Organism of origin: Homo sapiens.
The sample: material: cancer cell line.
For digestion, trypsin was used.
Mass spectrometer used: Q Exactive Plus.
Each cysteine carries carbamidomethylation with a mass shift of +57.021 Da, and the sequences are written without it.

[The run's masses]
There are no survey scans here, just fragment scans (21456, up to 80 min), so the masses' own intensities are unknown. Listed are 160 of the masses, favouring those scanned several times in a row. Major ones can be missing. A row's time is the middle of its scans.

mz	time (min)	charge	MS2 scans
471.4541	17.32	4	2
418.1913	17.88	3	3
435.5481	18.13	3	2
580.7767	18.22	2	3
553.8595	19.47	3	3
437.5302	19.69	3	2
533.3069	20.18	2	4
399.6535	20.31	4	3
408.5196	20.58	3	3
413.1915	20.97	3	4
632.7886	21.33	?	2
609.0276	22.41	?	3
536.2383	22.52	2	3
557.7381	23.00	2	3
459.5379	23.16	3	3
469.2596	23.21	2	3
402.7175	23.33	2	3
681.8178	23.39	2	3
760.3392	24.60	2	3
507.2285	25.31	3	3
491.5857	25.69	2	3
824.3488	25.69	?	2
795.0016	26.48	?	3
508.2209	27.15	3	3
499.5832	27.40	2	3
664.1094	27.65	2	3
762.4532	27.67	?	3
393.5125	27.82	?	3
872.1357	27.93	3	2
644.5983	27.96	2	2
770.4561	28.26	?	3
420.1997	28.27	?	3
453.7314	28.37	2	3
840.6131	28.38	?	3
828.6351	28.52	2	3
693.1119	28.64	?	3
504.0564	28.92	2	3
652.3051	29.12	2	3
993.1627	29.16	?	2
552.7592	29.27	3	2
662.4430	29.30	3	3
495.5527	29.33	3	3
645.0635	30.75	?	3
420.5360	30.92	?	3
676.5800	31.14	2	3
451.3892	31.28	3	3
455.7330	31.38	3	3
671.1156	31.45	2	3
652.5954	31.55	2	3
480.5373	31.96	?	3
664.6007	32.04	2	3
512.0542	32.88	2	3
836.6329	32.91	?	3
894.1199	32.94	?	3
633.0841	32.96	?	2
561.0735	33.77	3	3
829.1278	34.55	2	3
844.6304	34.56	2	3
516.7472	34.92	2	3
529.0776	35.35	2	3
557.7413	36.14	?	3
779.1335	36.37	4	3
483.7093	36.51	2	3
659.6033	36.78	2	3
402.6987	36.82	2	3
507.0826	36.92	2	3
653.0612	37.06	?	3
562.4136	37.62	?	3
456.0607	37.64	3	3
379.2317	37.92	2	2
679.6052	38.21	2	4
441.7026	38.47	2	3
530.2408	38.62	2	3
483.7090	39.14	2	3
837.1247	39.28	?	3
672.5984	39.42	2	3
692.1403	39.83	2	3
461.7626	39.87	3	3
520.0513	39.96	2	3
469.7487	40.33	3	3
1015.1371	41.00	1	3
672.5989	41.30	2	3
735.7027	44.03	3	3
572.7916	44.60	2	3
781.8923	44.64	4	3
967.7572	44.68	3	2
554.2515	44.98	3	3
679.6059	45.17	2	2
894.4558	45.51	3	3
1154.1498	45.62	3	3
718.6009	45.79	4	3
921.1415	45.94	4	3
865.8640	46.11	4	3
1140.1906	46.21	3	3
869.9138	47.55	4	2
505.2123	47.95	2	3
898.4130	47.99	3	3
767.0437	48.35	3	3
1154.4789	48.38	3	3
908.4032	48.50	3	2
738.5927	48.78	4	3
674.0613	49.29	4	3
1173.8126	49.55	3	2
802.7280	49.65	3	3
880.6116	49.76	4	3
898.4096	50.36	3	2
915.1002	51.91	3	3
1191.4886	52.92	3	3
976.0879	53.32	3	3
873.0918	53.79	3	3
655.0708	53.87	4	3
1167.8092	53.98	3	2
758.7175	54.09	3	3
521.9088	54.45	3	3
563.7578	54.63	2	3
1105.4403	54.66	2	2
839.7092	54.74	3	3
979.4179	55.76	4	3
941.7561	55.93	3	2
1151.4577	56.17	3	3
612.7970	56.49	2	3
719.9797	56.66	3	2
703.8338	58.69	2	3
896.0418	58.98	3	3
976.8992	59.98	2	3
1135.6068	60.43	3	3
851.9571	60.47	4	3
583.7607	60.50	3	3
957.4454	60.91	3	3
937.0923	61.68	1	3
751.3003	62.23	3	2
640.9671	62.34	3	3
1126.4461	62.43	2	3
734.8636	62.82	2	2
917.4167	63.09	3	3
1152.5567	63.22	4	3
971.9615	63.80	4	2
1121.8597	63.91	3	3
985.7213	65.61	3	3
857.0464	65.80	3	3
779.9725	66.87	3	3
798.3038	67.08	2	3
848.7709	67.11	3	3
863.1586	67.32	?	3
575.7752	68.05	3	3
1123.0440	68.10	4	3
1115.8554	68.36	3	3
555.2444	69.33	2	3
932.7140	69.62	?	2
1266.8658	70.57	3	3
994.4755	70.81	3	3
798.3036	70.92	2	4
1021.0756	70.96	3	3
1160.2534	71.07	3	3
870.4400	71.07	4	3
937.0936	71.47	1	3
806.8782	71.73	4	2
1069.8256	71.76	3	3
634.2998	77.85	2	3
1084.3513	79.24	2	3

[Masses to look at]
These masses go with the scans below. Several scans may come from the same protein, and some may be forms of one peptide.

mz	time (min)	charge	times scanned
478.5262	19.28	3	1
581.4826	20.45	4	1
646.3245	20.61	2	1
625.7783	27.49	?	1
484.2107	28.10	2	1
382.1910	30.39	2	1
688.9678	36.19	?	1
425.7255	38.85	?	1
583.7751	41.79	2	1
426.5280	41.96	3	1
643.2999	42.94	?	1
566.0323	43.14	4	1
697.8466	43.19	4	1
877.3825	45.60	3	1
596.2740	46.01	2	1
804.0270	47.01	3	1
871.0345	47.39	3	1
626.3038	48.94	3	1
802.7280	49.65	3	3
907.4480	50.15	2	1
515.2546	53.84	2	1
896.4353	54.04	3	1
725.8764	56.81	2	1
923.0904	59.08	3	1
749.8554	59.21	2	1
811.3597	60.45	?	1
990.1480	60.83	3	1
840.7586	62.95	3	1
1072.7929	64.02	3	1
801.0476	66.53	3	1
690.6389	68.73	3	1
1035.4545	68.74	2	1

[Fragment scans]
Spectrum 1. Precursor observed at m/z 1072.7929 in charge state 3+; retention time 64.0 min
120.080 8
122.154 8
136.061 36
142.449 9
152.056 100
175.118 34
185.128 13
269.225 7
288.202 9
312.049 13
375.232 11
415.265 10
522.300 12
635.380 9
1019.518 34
Interpretation: ALVLDCHYPEDEVGQEDEAES[+79.9663]DIFSIR (85%)
Source protein: Complement component 1 Q subcomponent-binding protein, mitochondrial (C1QBP, Q07021)
Explained peaks: F immonium 120.08, y1 175.12, b2 185.13, y2 288.20, y3 375.23, y4 522.30, y5 635.38, y9-98 1019.52

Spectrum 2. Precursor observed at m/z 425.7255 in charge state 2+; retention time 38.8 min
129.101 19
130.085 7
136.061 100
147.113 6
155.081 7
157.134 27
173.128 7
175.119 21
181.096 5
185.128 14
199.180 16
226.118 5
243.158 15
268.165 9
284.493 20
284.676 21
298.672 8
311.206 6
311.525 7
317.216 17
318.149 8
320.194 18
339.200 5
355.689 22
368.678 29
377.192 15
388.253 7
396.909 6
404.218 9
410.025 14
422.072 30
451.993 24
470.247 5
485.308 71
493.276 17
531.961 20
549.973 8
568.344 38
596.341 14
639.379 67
Interpretation: LAT[+79.9663]PAGLK (99%)
Source protein: DNA polymerase delta subunit 3 (POLD3, Q15054)
Explained peaks: y1-18 129.10, y1-17 130.09, y1 147.11, a2 157.13, b2 185.13, int. PAG 226.12, y5^2 243.16, b3-98 268.17, y6-98^2 284.68, y3 317.22, y7-98^2 320.19, int. PAGL 339.20, y4 388.25, y5 485.31, b6-98 493.28, y6-98 568.34, y7-98 639.38

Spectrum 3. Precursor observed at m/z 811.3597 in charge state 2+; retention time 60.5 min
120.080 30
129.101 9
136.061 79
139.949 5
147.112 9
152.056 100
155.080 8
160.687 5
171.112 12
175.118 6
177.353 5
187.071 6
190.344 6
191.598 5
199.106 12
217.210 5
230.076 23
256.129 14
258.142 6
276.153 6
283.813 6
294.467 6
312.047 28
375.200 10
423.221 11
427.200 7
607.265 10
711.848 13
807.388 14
Interpretation: TPGFSVQSIS[+79.9663]DFEK (80%) or TPGFSVQS[+79.9663]ISDFEK (15%)
Localization is not certain.
Source protein: Protein AATF (AATF, Q9NY61)
Explained peaks for the first candidate: F immonium 120.08, y1-18 129.10, y1 147.11, a2 171.11, b2 199.11, b3 256.13, y2-18 258.14, y2 276.15, y3 423.22, y5-98 607.27, y13-98^2 711.85, y7-98 807.39

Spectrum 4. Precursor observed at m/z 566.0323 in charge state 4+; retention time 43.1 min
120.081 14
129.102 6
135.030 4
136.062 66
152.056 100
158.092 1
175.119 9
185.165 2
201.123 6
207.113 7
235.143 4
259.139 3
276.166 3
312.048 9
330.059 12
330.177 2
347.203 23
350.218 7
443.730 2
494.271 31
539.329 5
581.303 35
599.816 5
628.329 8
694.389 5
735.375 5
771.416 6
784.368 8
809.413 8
Interpretation: LVHSGPGKGS[+79.9663]PQAGVDLSFATR (80%) or LVHS[+79.9663]GPGKGSPQAGVDLSFATR (10%)
Localization is not certain.
Source protein: Beta-1-syntrophin (SNTB1, Q13884)
Explained peaks for the first candidate: F immonium 120.08, y1-17 158.09, y1 175.12, a2 185.17, int. LS 201.12, y2-17 259.14, y2 276.17, y3-17 330.18, y3 347.20, b3 350.22, b5 494.27, y5 581.30, b13-98^2 599.82, b14-98^2 628.33, y6 694.39, b16-98^2 735.38, b16^2 784.37, y7 809.41

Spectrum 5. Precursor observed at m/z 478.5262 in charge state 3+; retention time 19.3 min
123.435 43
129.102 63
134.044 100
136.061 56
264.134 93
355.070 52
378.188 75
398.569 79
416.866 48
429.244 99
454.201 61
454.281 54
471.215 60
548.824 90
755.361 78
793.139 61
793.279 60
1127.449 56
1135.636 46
Interpretation: KREPEDEGEDDD (90%)
Source protein: Acidic leucine-rich nuclear phosphoprotein 32 family member A (ANP32A, P39687)
Explained peaks: y1 134.04, b6^2 378.19, b8^2 471.22, b6 755.36

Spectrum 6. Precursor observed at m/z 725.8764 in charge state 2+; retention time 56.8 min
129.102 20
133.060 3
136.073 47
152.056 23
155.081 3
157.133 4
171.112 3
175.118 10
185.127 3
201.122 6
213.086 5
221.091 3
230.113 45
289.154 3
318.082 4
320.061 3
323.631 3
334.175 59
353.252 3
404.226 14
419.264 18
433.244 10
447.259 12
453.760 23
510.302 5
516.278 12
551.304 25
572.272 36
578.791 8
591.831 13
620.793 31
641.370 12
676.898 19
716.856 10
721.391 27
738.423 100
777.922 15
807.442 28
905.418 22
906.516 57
Interpretation: LGYLVS[+79.9663]PPQQIR (99%)
Source protein: E3 ubiquitin-protein ligase RBBP6 (RBBP6, Q7Z6E9)
Explained peaks: Y immonium 136.07, b2 171.11, y1 175.12, int. GY 221.09, b3 334.18, y7-98^2 404.23, a4 419.26, int. GYLV 433.24, b4 447.26, y8-98^2 453.76, y9-98^2 510.30, y10-98^2 591.83, y5 641.37, y6-17 721.39, y6 738.42, y7-98 807.44, y7 905.42, y8-98 906.52

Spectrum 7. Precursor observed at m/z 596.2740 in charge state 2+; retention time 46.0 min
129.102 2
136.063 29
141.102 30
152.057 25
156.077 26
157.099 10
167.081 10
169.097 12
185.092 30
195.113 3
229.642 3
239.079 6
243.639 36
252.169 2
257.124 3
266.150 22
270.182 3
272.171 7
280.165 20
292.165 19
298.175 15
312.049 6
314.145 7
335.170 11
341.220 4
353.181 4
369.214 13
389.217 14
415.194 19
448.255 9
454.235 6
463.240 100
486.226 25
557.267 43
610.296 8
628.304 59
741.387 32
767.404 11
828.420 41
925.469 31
Interpretation: S[+79.9663]VPSIAAATGTH (99%)
Source protein: Angiomotin-like protein 1 (AMOTL1, Q8IY63)
Explained peaks: y1 156.08, int. PS-28 157.10, int. PS-18 167.08, b2-98 169.10, int. PS 185.09, a2 239.08, y2 257.12, b3-98 266.15, int. PSI-18 280.17, int. PSI 298.18, y3 314.15, b4-98 353.18, int. PSIA 369.21, y4 415.19, y10-18^2 454.24, y10^2 463.24, y5 486.23, y6 557.27, y7-18 610.30, y7 628.30, y8 741.39, y9 828.42, y10 925.47

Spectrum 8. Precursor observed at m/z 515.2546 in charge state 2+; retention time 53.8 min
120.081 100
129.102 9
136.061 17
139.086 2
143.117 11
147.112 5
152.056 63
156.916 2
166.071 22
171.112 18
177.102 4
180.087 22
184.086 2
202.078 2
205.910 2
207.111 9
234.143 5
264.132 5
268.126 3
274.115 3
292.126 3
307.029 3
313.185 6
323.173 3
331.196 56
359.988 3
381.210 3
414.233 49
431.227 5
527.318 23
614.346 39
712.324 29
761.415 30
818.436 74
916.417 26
Interpretation: LGFSLT[+79.9663]PSK (98%)
Source protein: Coilin (COIL, P38432)
Explained peaks: F immonium 120.08, y1-18 129.10, a2 143.12, y1 147.11, b2 171.11, y2 234.14, int. GFS 292.13, y3-18 313.19, y3 331.20, y7-98^2 381.21, y4-98 414.23, y5-98 527.32, y6-98 614.35, y6 712.32, y7-98 761.42, y8-98 818.44, y8 916.42

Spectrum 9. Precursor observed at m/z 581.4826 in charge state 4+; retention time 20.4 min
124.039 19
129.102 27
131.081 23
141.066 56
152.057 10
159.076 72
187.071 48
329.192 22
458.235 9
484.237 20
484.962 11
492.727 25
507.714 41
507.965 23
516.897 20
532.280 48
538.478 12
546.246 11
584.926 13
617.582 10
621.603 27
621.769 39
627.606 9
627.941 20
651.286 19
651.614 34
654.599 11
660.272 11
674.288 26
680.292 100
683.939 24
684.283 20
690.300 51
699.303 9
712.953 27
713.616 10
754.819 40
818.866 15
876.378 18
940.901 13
Interpretation: GESAEDKEHEEGRDS[+79.9663]EEGPR (99%)
Source protein: Hepatoma-derived growth factor-related protein 2 (HDGFL2, Q7Z4V5)
Explained peaks: a2 159.08, b2 187.07, y3 329.19, y4 458.24, y9-98^2 492.73, y11-98^2 621.77, y17^3 683.94, y12-98^2 690.30, y18^3 712.95, y13-98^2 754.82, y14-98^2 818.87, y15-98^2 876.38, y16-98^2 940.90

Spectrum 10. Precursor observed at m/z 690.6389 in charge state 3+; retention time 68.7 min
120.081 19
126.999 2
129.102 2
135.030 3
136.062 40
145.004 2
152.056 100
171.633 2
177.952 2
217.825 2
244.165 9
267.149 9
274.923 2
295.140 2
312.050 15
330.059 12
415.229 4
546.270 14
Interpretation: FFDSFGNLSSAS[+79.9663]AIMGNPK (20%) or FFDSFGNLSS[+79.9663]ASAIMGNPK (15%) or FFDSFGNLS[+79.9663]SASAIMGNPK (15%) or FFDS[+79.9663]FGNLSSASAIMGNPK (10%)
Localization is not certain.
Source protein: Hemoglobin subunit gamma-2 (HBG2, P69892) (or a close relative), if the peptide is right
Explained peaks for the first candidate: F immonium 120.08, y1-18 129.10, y2 244.17, a2 267.15, b2 295.14, y4 415.23, y5 546.27

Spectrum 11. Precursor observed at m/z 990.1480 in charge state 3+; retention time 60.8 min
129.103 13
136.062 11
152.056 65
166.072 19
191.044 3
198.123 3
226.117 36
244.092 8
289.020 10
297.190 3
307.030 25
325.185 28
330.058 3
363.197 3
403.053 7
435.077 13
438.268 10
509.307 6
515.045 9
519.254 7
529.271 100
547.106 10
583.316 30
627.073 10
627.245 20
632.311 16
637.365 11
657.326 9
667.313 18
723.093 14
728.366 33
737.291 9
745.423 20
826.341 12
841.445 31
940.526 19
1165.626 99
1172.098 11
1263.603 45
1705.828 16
Interpretation: KFQDLLSEENESTALPQVLAQPS[+79.9663]TSR (80%) or KFQDLLSEENESTALPQVLAQPSTS[+79.9663]R (5%)
Localization is not certain.
Source protein: Serine/threonine-protein kinase Chk2 (CHEK2, O96017)
Explained peaks for the first candidate: int. PQ-28 198.12, int. PQ 226.12, int. QD 244.09, int. PQV 325.19, y3 363.20, int. LPQV 438.27, int. PQVLA 509.31, b4 519.25, y5-98 529.27, y11-98^2 583.32, y5 627.25, y11^2 632.31, int. PQVLAQ 637.37, y6-98 657.33, b11^2 667.31, y7-98 728.37, y6-18 737.29, b6 745.42, y7 826.34, y8-98 841.45, y9-98 940.53, y11-98 1165.63, y11 1263.60, b15 1705.83

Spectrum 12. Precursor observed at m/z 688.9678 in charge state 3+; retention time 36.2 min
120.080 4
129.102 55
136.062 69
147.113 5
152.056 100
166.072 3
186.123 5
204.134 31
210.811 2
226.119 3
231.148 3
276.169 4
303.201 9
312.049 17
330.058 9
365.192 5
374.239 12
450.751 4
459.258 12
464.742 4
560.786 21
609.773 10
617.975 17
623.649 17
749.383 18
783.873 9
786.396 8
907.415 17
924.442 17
Interpretation: KFSKEEPVS[+79.9663]S[+79.9663]GPEEAVGK (90%)
Source protein: Nucleolar protein 56 (NOP56, O00567)
Explained peaks: F immonium 120.08, y1-18 129.10, y1 147.11, y2-18 186.12, y2 204.13, b2 276.17, y3 303.20, y7^2 365.19, y4 374.24, b8-17^2 464.74, y12-98^2 609.77, b6 749.38, y8 786.40

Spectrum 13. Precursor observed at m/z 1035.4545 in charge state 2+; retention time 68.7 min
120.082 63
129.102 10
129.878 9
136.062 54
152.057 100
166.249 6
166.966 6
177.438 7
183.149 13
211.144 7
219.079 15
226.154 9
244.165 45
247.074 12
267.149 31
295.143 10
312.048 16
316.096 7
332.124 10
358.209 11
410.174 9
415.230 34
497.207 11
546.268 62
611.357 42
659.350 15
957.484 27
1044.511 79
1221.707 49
Interpretation: FFDSFGNLSS[+79.9663]ASAIMGNPK (55%) or FFDSFGNLSSAS[+79.9663]AIMGNPK (40%)
Localization is not certain.
Source protein: Hemoglobin subunit gamma-2 (HBG2, P69892) (or a close relative)
Explained peaks for the first candidate: F immonium 120.08, y1-18 129.10, y2-18 226.15, y2 244.17, a2 267.15, b2 295.14, y3 358.21, b3 410.17, y4 415.23, b4 497.21, y5 546.27, y6 659.35, y10-98 957.48, y11-98 1044.51

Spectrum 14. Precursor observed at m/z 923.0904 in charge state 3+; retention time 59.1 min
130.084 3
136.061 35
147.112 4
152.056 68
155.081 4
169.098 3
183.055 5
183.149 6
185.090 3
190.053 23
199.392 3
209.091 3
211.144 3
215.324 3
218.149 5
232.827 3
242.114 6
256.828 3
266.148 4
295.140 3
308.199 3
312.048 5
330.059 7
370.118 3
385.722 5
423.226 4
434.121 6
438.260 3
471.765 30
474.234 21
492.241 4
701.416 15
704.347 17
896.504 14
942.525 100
Interpretation: [-17.0265]-QPLTS[+79.9663]PGSVS[+79.9663]PSRDSSVPGSPSSIVAK (30%) or [-17.0265]-QPLTS[+79.9663]PGSVSPSRDS[+79.9663]SVPGSPSSIVAK (10%) or [-17.0265]-QPLTS[+79.9663]PGSVSPS[+79.9663]RDSSVPGSPSSIVAK (10%) or [-17.0265]-QPLTS[+79.9663]PGSVSPSRDSS[+79.9663]VPGSPSSIVAK (10%)
Localization is not certain.
Source protein: Dematin (DMTN, Q08495), if the peptide is right
Explained peaks for the first candidate: y1-17 130.08, y1 147.11, int. PG 155.08, int. PL-28 183.15, int. PS 185.09, b2 209.09, int. PL 211.14, y2 218.15, int. PGS 242.11, y8-18^2 385.72, b4 423.23, y10^2 471.77, b5-98 492.24, y7 701.42, y10 942.53

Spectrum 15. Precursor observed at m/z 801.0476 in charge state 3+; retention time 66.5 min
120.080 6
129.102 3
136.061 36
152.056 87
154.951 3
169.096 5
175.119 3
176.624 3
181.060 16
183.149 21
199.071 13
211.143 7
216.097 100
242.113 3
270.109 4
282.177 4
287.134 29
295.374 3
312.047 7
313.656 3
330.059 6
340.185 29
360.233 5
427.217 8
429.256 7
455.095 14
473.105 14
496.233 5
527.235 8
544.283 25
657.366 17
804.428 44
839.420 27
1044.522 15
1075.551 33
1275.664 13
Interpretation: SQAPLESSLDSLGDVFLDS[+79.9663]GRK (90%)
Source protein: Nuclear mitotic apparatus protein 1 (NUMA1, Q14980)
Explained peaks: F immonium 120.08, y1-18 129.10, int. AP 169.10, int. PL-28 183.15, b2-17 199.07, int. PL 211.14, b2 216.10, b3-17 270.11, b3 287.13, int. PLE 340.19, y3 360.23, int. PLES 427.22, y4-98 429.26, y4 527.24, y5-98 544.28, y6-98 657.37, y7-98 804.43, y16-98^2 839.42, y20-98^2 1044.52, y10-98 1075.55, y12-98 1275.66

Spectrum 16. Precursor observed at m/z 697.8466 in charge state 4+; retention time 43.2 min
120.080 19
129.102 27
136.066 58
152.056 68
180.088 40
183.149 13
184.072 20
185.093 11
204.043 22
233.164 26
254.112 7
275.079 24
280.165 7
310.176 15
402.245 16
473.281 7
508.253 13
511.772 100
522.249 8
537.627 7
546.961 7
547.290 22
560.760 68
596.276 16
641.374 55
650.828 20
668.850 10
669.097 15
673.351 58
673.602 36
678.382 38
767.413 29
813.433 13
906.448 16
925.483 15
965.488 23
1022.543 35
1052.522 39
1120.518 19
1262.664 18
Interpretation: S[+79.9663]PSGDRPAVGHSGLKPLSGETPLSAYK (65%) or SPS[+79.9663]GDRPAVGHSGLKPLSGETPLSAYK (25%)
Localization is not certain.
Source protein: Zinc finger CCCH domain-containing protein 3 (ZC3H3, Q8IXZ2)
Explained peaks for the first candidate: y1-18 129.10, b3-98 254.11, y2 310.18, b11-98^2 522.25, b14-98^2 650.83, parent-98^4 673.35, parent-98^4 M+1 673.60, y6 678.38, b10-98 906.45, y9 965.49, y10 1052.52, y12 1262.66

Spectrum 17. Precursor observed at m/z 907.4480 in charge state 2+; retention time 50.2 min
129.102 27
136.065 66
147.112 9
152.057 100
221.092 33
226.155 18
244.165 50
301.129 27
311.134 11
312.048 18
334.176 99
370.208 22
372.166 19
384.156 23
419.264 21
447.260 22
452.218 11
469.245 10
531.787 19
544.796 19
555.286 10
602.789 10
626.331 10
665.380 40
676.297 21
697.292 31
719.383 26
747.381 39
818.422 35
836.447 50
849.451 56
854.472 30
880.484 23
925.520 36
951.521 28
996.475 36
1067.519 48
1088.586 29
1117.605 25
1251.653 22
Interpretation: YGLIYHASLVGQTS[+79.9663]PK (90%) or YGLIYHASLVGQT[+79.9663]SPK (10%)
Localization is not certain.
Source protein: Nucleolar protein 58 (NOP58, Q9Y2X3)
Explained peaks for the first candidate: y1-18 129.10, y1 147.11, b2 221.09, y2-18 226.16, y2 244.17, b3 334.18, int. YHA 372.17, a4 419.26, b4 447.26, y11^2 602.79, y6 697.29, a6 719.38, b6 747.38, b7 818.42, y9 996.48, y10 1067.52, b10 1117.61

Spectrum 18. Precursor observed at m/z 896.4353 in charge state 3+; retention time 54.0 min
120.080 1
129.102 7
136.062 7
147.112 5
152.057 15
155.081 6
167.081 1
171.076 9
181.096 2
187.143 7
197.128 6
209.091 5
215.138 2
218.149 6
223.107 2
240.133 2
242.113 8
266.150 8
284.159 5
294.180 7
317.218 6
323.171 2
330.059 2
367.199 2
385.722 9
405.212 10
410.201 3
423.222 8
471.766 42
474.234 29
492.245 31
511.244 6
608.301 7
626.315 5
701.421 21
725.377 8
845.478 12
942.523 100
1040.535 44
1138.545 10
Interpretation: [-17.0265]-QPLTSPGSVS[+79.9663]PSRDSSVPGSPSSIVAK (35%) or [-17.0265]-QPLTSPGSVSPSRDS[+79.9663]SVPGSPSSIVAK (20%) or [-17.0265]-QPLTSPGSVSPS[+79.9663]RDSSVPGSPSSIVAK (10%) or [-17.0265]-QPLTSPGSVSPSRDSS[+79.9663]VPGSPSSIVAK (10%)
Localization is not certain.
Source protein: Dematin (DMTN, Q08495), if the peptide is right
Explained peaks for the first candidate: y1-18 129.10, y1 147.11, int. PG 155.08, a2 181.10, int. LT-28 187.14, int. VP 197.13, b2 209.09, int. LT 215.14, y2 218.15, int. SPG 242.11, int. SVP-18 266.15, int. SVP 284.16, a3 294.18, y3 317.22, y8-18^2 385.72, b4-18 405.21, b4 423.22, y10^2 471.77, b5-18 492.25, y7 701.42, y9 845.48, y10 942.52, y22-98^2 1040.54

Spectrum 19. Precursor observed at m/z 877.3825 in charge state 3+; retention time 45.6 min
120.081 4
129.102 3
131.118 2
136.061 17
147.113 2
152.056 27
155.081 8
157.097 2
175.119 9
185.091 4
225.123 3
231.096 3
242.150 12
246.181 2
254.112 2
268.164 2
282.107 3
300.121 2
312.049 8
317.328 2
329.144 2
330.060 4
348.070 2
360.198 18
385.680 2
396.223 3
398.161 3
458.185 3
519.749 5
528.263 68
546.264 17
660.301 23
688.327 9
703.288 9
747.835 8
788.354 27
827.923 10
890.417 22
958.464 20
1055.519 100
Interpretation: LQSTEFS[+79.9663]PSGSETGSPGLQNGEGQR (25%) or LQS[+79.9663]TEFSPSGSETGSPGLQNGEGQR (20%) or LQSTEFSPSGSETGS[+79.9663]PGLQNGEGQR (10%) or LQST[+79.9663]EFSPSGSETGSPGLQNGEGQR (10%)
Localization is not certain.
Source protein: Dematin (DMTN, Q08495), if the peptide is right
Explained peaks for the first candidate: F immonium 120.08, int. PG 155.08, int. PS-28 157.10, y1 175.12, int. PS 185.09, b2-17 225.12, int. TE 231.10, b2 242.15, int. PGL 268.16, int. PSGS 329.14, y3 360.20, y7-18^2 385.68, int. PGLQ 396.22, int. PSGSE 458.19, y10-17^2 519.75, y10^2 528.26, y5 546.26, y6 660.30, b6-18 688.33, y7 788.35, y9 958.46, y10 1055.52

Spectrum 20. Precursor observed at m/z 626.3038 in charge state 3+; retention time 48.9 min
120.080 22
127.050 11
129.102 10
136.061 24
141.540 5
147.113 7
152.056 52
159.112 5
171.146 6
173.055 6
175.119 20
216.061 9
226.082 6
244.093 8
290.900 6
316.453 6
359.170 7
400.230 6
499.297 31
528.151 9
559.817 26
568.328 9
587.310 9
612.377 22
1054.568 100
Interpretation: none found

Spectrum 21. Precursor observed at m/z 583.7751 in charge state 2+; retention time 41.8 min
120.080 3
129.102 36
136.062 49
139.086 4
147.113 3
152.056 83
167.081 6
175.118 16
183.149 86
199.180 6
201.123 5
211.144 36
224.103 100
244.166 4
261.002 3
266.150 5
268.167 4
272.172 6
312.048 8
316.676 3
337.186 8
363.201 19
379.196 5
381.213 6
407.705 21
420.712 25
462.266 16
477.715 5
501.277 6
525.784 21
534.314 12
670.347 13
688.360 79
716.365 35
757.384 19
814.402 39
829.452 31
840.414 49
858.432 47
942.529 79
Interpretation: not identified

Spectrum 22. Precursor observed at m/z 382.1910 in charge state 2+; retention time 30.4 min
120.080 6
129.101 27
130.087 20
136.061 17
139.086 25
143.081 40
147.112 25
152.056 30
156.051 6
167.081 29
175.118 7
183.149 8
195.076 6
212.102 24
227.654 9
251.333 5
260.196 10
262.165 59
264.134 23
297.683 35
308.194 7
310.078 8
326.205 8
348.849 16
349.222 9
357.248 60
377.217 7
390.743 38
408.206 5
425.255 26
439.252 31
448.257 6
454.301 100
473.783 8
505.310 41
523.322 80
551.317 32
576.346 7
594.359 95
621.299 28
Interpretation: AAS[+79.9663]PPLK (99%)
Source protein: E3 ubiquitin-protein ligase DTX3L (DTX3L, Q8TDB6)
Explained peaks: y1-18 129.10, y1-17 130.09, b2 143.08, y1 147.11, b3-98 212.10, y4^2 227.65, y2 260.20, y5-98^2 262.17, y6-98^2 297.68, int. PPL 308.19, b3 310.08, y3 357.25, y4 454.30, y5-98 523.32, y6-98 594.36, y5 621.30

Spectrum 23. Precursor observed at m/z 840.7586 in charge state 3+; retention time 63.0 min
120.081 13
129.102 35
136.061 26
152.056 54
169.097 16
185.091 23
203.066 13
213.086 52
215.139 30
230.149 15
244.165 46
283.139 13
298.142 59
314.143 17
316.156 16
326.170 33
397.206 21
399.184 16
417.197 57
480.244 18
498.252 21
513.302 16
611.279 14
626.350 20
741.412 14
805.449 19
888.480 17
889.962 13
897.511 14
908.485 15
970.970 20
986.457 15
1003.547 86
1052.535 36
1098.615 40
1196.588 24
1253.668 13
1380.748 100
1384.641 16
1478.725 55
Interpretation: DSITPDIATKPGQPLFLDSIS[+79.9663]PK (75%) or DSITPDIATKPGQPLFLDS[+79.9663]ISPK (20%)
Localization is not certain.
Source protein: Zinc finger protein 800 (ZNF800, Q2TB10)
Explained peaks for the first candidate: F immonium 120.08, y1-18 129.10, int. PD-28 185.09, b2 203.07, int. PD 213.09, int. IT 215.14, int. TK 230.15, y2 244.17, int. PGQ 283.14, b3-18 298.14, int. PDI 326.17, int. PDIA 397.21, b4-18 399.18, b4 417.20, int. PDIAT 498.25, y5-98 513.30, y5 611.28, int. PDIATK 626.35, y7-98 741.41, y15-98^2 805.45, y8-98 888.48, y16^2 889.96, y17-98^2 897.51, y8 986.46, y19-98^2 1003.55, y19^2 1052.54, y10-98 1098.62, y10 1196.59, y13-98 1380.75, y13 1478.73

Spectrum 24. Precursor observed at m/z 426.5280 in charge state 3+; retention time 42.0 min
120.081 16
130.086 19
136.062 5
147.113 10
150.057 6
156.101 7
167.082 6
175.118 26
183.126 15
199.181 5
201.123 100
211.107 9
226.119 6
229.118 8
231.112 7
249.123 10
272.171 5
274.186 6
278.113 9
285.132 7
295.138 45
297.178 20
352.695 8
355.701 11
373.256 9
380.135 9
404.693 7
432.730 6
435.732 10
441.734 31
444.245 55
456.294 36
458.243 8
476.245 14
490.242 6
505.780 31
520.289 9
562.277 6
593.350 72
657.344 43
Interpretation: DLS[+79.9663]PQHM[+15.9949]VVR (99%)
Source protein: Histidine--tRNA ligase, mitochondrial (HARS2, P49590)
Explained peaks: y1 175.12, a2 201.12, b2-18 211.11, b2 229.12, y2 274.19, y3 373.26, y7^2 441.73, y4-64 456.29, y8-98^2 476.25, y4 520.29, y5-64 593.35, y5 657.34

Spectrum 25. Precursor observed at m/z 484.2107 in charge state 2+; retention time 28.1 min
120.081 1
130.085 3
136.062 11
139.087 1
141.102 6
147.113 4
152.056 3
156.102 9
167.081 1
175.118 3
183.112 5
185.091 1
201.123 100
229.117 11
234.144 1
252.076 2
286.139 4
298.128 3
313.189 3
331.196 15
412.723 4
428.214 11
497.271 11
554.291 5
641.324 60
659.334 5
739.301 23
Interpretation: DISGPS[+79.9663]PSK (98%)
Source protein: Methylthioribulose-1-phosphate dehydratase (APIP, Q96GX9)
Explained peaks: y1-17 130.09, y1 147.11, int. PS-18 167.08, int. PS 185.09, a2 201.12, b2 229.12, y2 234.14, y5^2 298.13, y3-18 313.19, y3 331.20, y5-98 497.27, y6-98 554.29, y7-98 641.32, y7 739.30

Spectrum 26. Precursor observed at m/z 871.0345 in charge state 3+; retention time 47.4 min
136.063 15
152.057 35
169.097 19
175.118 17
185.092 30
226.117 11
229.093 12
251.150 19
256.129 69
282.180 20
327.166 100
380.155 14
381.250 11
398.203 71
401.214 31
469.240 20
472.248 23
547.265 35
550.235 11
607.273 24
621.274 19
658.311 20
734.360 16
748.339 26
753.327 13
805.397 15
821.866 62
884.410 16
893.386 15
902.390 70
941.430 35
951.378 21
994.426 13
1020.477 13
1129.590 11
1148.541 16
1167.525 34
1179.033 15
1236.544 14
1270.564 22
Interpretation: [+42.0106]-AAAAAAGPSPGSGPGDS[+79.9663]PEGPEGEAPER (98%)
Source protein: Vacuolar protein sorting-associated protein 51 homolog (VPS51, Q9UID3)
Explained peaks: int. AP 169.10, y1 175.12, b2 185.09, int. AGP 226.12, b3 256.13, b4 327.17, b5 398.20, y3 401.21, b6 469.24, y4 472.25, y6 658.31, y15-98^2 753.33, y8 884.41, y19-98^2 902.39, y9 941.43, y19^2 951.38, y21-98^2 994.43, y11 1167.53, y12-98 1236.54

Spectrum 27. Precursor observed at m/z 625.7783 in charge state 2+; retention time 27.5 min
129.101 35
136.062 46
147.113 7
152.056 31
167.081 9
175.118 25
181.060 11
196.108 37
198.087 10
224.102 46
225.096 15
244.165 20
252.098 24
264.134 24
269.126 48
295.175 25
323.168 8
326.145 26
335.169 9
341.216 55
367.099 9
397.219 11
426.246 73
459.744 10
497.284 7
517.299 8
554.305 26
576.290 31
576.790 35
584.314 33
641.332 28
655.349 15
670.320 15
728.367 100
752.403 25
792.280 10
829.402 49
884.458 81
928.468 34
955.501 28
Interpretation: S[+79.9663]QAGVSSGAPPGR (99%)
Source protein: Nuclear mitotic apparatus protein 1 (NUMA1, Q14980)
Explained peaks: y1 175.12, b2-98 198.09, b3-98 269.13, b4-98 326.15, b3 367.10, y4 426.25, y5 497.28, y6 554.31, parent-98^2 576.79, y7 641.33, y8 728.37, y10 884.46, y11 955.50

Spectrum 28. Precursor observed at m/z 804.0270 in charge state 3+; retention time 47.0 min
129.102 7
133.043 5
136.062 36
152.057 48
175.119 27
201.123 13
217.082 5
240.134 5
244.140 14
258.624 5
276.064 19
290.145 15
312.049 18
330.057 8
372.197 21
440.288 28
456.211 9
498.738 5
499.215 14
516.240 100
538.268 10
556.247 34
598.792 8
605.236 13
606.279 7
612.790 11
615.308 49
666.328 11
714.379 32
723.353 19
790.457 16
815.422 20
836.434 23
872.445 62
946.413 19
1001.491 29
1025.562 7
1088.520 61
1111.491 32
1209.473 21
Interpretation: SRQPS[+79.9663]GAGLCDISEGTVVPEDR (98%)
Source protein: Syntaxin-binding protein 5 (STXBP5, Q5T5C0)
Explained peaks: C(cam) immonium 133.04, y1 175.12, int. IS 201.12, int. SE 217.08, b2 244.14, y4^2 258.62, int. CD 276.06, y2 290.15, b3 372.20, b10-98^2 498.74, y4-17 499.22, y4 516.24, b5-98 538.27, b11-98^2 556.25, b11^2 605.24, b12-98^2 612.79, y5 615.31, b7-98 666.33, y6 714.38, b8-98 723.35, y7 815.42, b9-98 836.43, y8 872.45, y9 1001.49, y10 1088.52, b11-98 1111.49, b11 1209.47

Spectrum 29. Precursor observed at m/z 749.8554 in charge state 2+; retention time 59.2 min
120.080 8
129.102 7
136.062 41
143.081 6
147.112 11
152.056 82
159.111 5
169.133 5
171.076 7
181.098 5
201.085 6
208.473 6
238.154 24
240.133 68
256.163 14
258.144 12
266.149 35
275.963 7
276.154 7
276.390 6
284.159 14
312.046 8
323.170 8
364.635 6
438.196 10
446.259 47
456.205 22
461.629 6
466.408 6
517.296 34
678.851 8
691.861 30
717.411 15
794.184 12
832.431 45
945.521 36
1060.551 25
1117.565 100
Interpretation: ST[+79.9663]LGDLDTVAGLEK (50%) or S[+79.9663]TLGDLDTVAGLEK (45%)
Localization is not certain.
Source protein: Myomegalin (PDE4DIP, Q5VU43)
Explained peaks for the first candidate: y1-18 129.10, y1 147.11, b2-98 171.08, y2-18 258.14, y2 276.15, b3-98 284.16, y4 446.26, b5-98 456.21, y5 517.30, y7 717.41, y8 832.43, y9 945.52, y10 1060.55, y11 1117.57

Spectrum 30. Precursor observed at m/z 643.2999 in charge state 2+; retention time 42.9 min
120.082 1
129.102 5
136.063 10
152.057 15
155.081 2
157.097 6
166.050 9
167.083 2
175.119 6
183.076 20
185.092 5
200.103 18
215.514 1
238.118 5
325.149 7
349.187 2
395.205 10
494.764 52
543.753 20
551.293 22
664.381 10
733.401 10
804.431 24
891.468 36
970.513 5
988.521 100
Interpretation: AQPSAS[+79.9663]LGVGYR (98%)
Source protein: RNA-binding protein 14 (RBM14, Q96PK6)
Explained peaks: int. GV-28 129.10, int. GV 157.10, int. PS-18 167.08, y1 175.12, b2-17 183.08, int. PS 185.09, b2 200.10, y3 395.21, y10-98^2 494.76, y10^2 543.75, y5 551.29, y6 664.38, y7-98 733.40, y8-98 804.43, y9-98 891.47, y10-98 988.52

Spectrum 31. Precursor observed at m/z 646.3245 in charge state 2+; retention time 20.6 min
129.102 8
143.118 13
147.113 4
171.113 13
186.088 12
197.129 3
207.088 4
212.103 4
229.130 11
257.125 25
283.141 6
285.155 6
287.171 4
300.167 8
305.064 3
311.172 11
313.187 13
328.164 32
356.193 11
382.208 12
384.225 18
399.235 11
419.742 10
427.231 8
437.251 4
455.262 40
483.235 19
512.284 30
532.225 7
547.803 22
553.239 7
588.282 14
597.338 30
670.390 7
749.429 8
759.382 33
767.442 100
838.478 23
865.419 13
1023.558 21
Interpretation: VAGGAAPSKPAS[+79.9663]AK (99%)
Source protein: Nucleolar and coiled-body phosphoprotein 1 (NOLC1, Q14978)
Explained peaks: y1-18 129.10, a2 143.12, y1 147.11, b2 171.11, int. AGG 186.09, int. AGGA 257.13, b4 285.16, y3-98 287.17, int. PSK 313.19, b5 356.19, y8-98^2 384.23, a6 399.24, y9-98^2 419.74, b6 427.23, y5-98 455.26, y12-98^2 512.28, y13-98^2 547.80, y5 553.24, y13-17^2 588.28, parent-98^2 597.34, y7-98 670.39, y8-98 767.44, y9-98 838.48, y8 865.42, y12-98 1023.56

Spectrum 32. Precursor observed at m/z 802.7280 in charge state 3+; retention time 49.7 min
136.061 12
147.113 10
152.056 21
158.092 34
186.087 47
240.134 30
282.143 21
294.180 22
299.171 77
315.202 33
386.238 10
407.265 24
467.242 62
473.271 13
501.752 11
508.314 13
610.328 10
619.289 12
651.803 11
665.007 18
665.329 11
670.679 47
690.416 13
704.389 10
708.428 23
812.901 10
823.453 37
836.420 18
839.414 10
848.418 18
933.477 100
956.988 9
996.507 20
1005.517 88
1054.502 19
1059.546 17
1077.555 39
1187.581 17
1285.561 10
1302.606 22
Interpretation: not identified

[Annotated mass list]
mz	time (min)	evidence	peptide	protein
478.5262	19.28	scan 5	KREPEDEGEDDD	ANP32A
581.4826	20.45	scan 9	GESAEDKEHEEGRDS[+79.9663]EEGPR	HDGFL2
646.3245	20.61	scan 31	VAGGAAPSKPAS[+79.9663]AK	NOLC1
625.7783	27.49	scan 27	S[+79.9663]QAGVSSGAPPGR	NUMA1
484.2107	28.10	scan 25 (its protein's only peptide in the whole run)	DISGPS[+79.9663]PSK	APIP (rests on one peptide)
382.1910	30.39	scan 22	AAS[+79.9663]PPLK	DTX3L
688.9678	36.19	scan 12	KFSKEEPVS[+79.9663]S[+79.9663]GPEEAVGK	NOP56
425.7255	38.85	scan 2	LAT[+79.9663]PAGLK	POLD3
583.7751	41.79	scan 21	unassigned	-
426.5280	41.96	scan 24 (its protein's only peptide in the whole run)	DLS[+79.9663]PQHM[+15.9949]VVR	HARS2 (rests on one peptide)
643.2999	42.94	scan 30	AQPSAS[+79.9663]LGVGYR	RBM14
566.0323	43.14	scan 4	LVHSGPGKGS[+79.9663]PQAGVDLSFATR (site uncertain)	SNTB1
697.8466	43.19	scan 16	S[+79.9663]PSGDRPAVGHSGLKPLSGETPLSAYK (site uncertain)	ZC3H3
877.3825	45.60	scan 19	LQSTEFS[+79.9663]PSGSETGSPGLQNGEGQR (only a guess)	DMTN, if the peptide is right
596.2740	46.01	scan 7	S[+79.9663]VPSIAAATGTH	AMOTL1
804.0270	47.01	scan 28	SRQPS[+79.9663]GAGLCDISEGTVVPEDR	STXBP5
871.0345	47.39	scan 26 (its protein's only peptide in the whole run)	[+42.0106]-AAAAAAGPSPGSGPGDS[+79.9663]PEGPEGEAPER	VPS51 (rests on one peptide)
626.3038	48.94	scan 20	unassigned	-
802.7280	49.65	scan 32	unassigned	-
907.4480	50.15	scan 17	YGLIYHASLVGQTS[+79.9663]PK (site uncertain)	NOP58
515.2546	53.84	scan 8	LGFSLT[+79.9663]PSK	COIL
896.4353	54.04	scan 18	[-17.0265]-QPLTSPGSVS[+79.9663]PSRDSSVPGSPSSIVAK (only a guess)	DMTN, if the peptide is right
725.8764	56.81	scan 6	LGYLVS[+79.9663]PPQQIR	RBBP6
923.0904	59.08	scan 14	[-17.0265]-QPLTS[+79.9663]PGSVS[+79.9663]PSRDSSVPGSPSSIVAK (only a guess)	DMTN, if the peptide is right
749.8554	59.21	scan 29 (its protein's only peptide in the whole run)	ST[+79.9663]LGDLDTVAGLEK (site uncertain)	PDE4DIP (rests on one peptide)
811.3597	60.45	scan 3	TPGFSVQSIS[+79.9663]DFEK (site uncertain)	AATF
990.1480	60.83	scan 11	KFQDLLSEENESTALPQVLAQPS[+79.9663]TSR (site uncertain)	CHEK2
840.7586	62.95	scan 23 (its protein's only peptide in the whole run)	DSITPDIATKPGQPLFLDSIS[+79.9663]PK (site uncertain)	ZNF800 (rests on one peptide)
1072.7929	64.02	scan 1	ALVLDCHYPEDEVGQEDEAES[+79.9663]DIFSIR	C1QBP
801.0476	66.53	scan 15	SQAPLESSLDSLGDVFLDS[+79.9663]GRK	NUMA1
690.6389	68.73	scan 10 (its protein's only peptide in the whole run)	FFDSFGNLSSAS[+79.9663]AIMGNPK (only a guess)	HBG2 (or a close relative), if the peptide is right (rests on one peptide)
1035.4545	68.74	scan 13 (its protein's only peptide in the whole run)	FFDSFGNLSS[+79.9663]ASAIMGNPK (site uncertain)	HBG2 (or a close relative) (rests on one peptide)

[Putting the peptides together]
- Scans 15 and 27: 2 peptides of Nuclear mitotic apparatus protein 1 (NUMA1, Q14980). These scans cover residues 1782-1803 and 1887-1899 of its 2115 residues.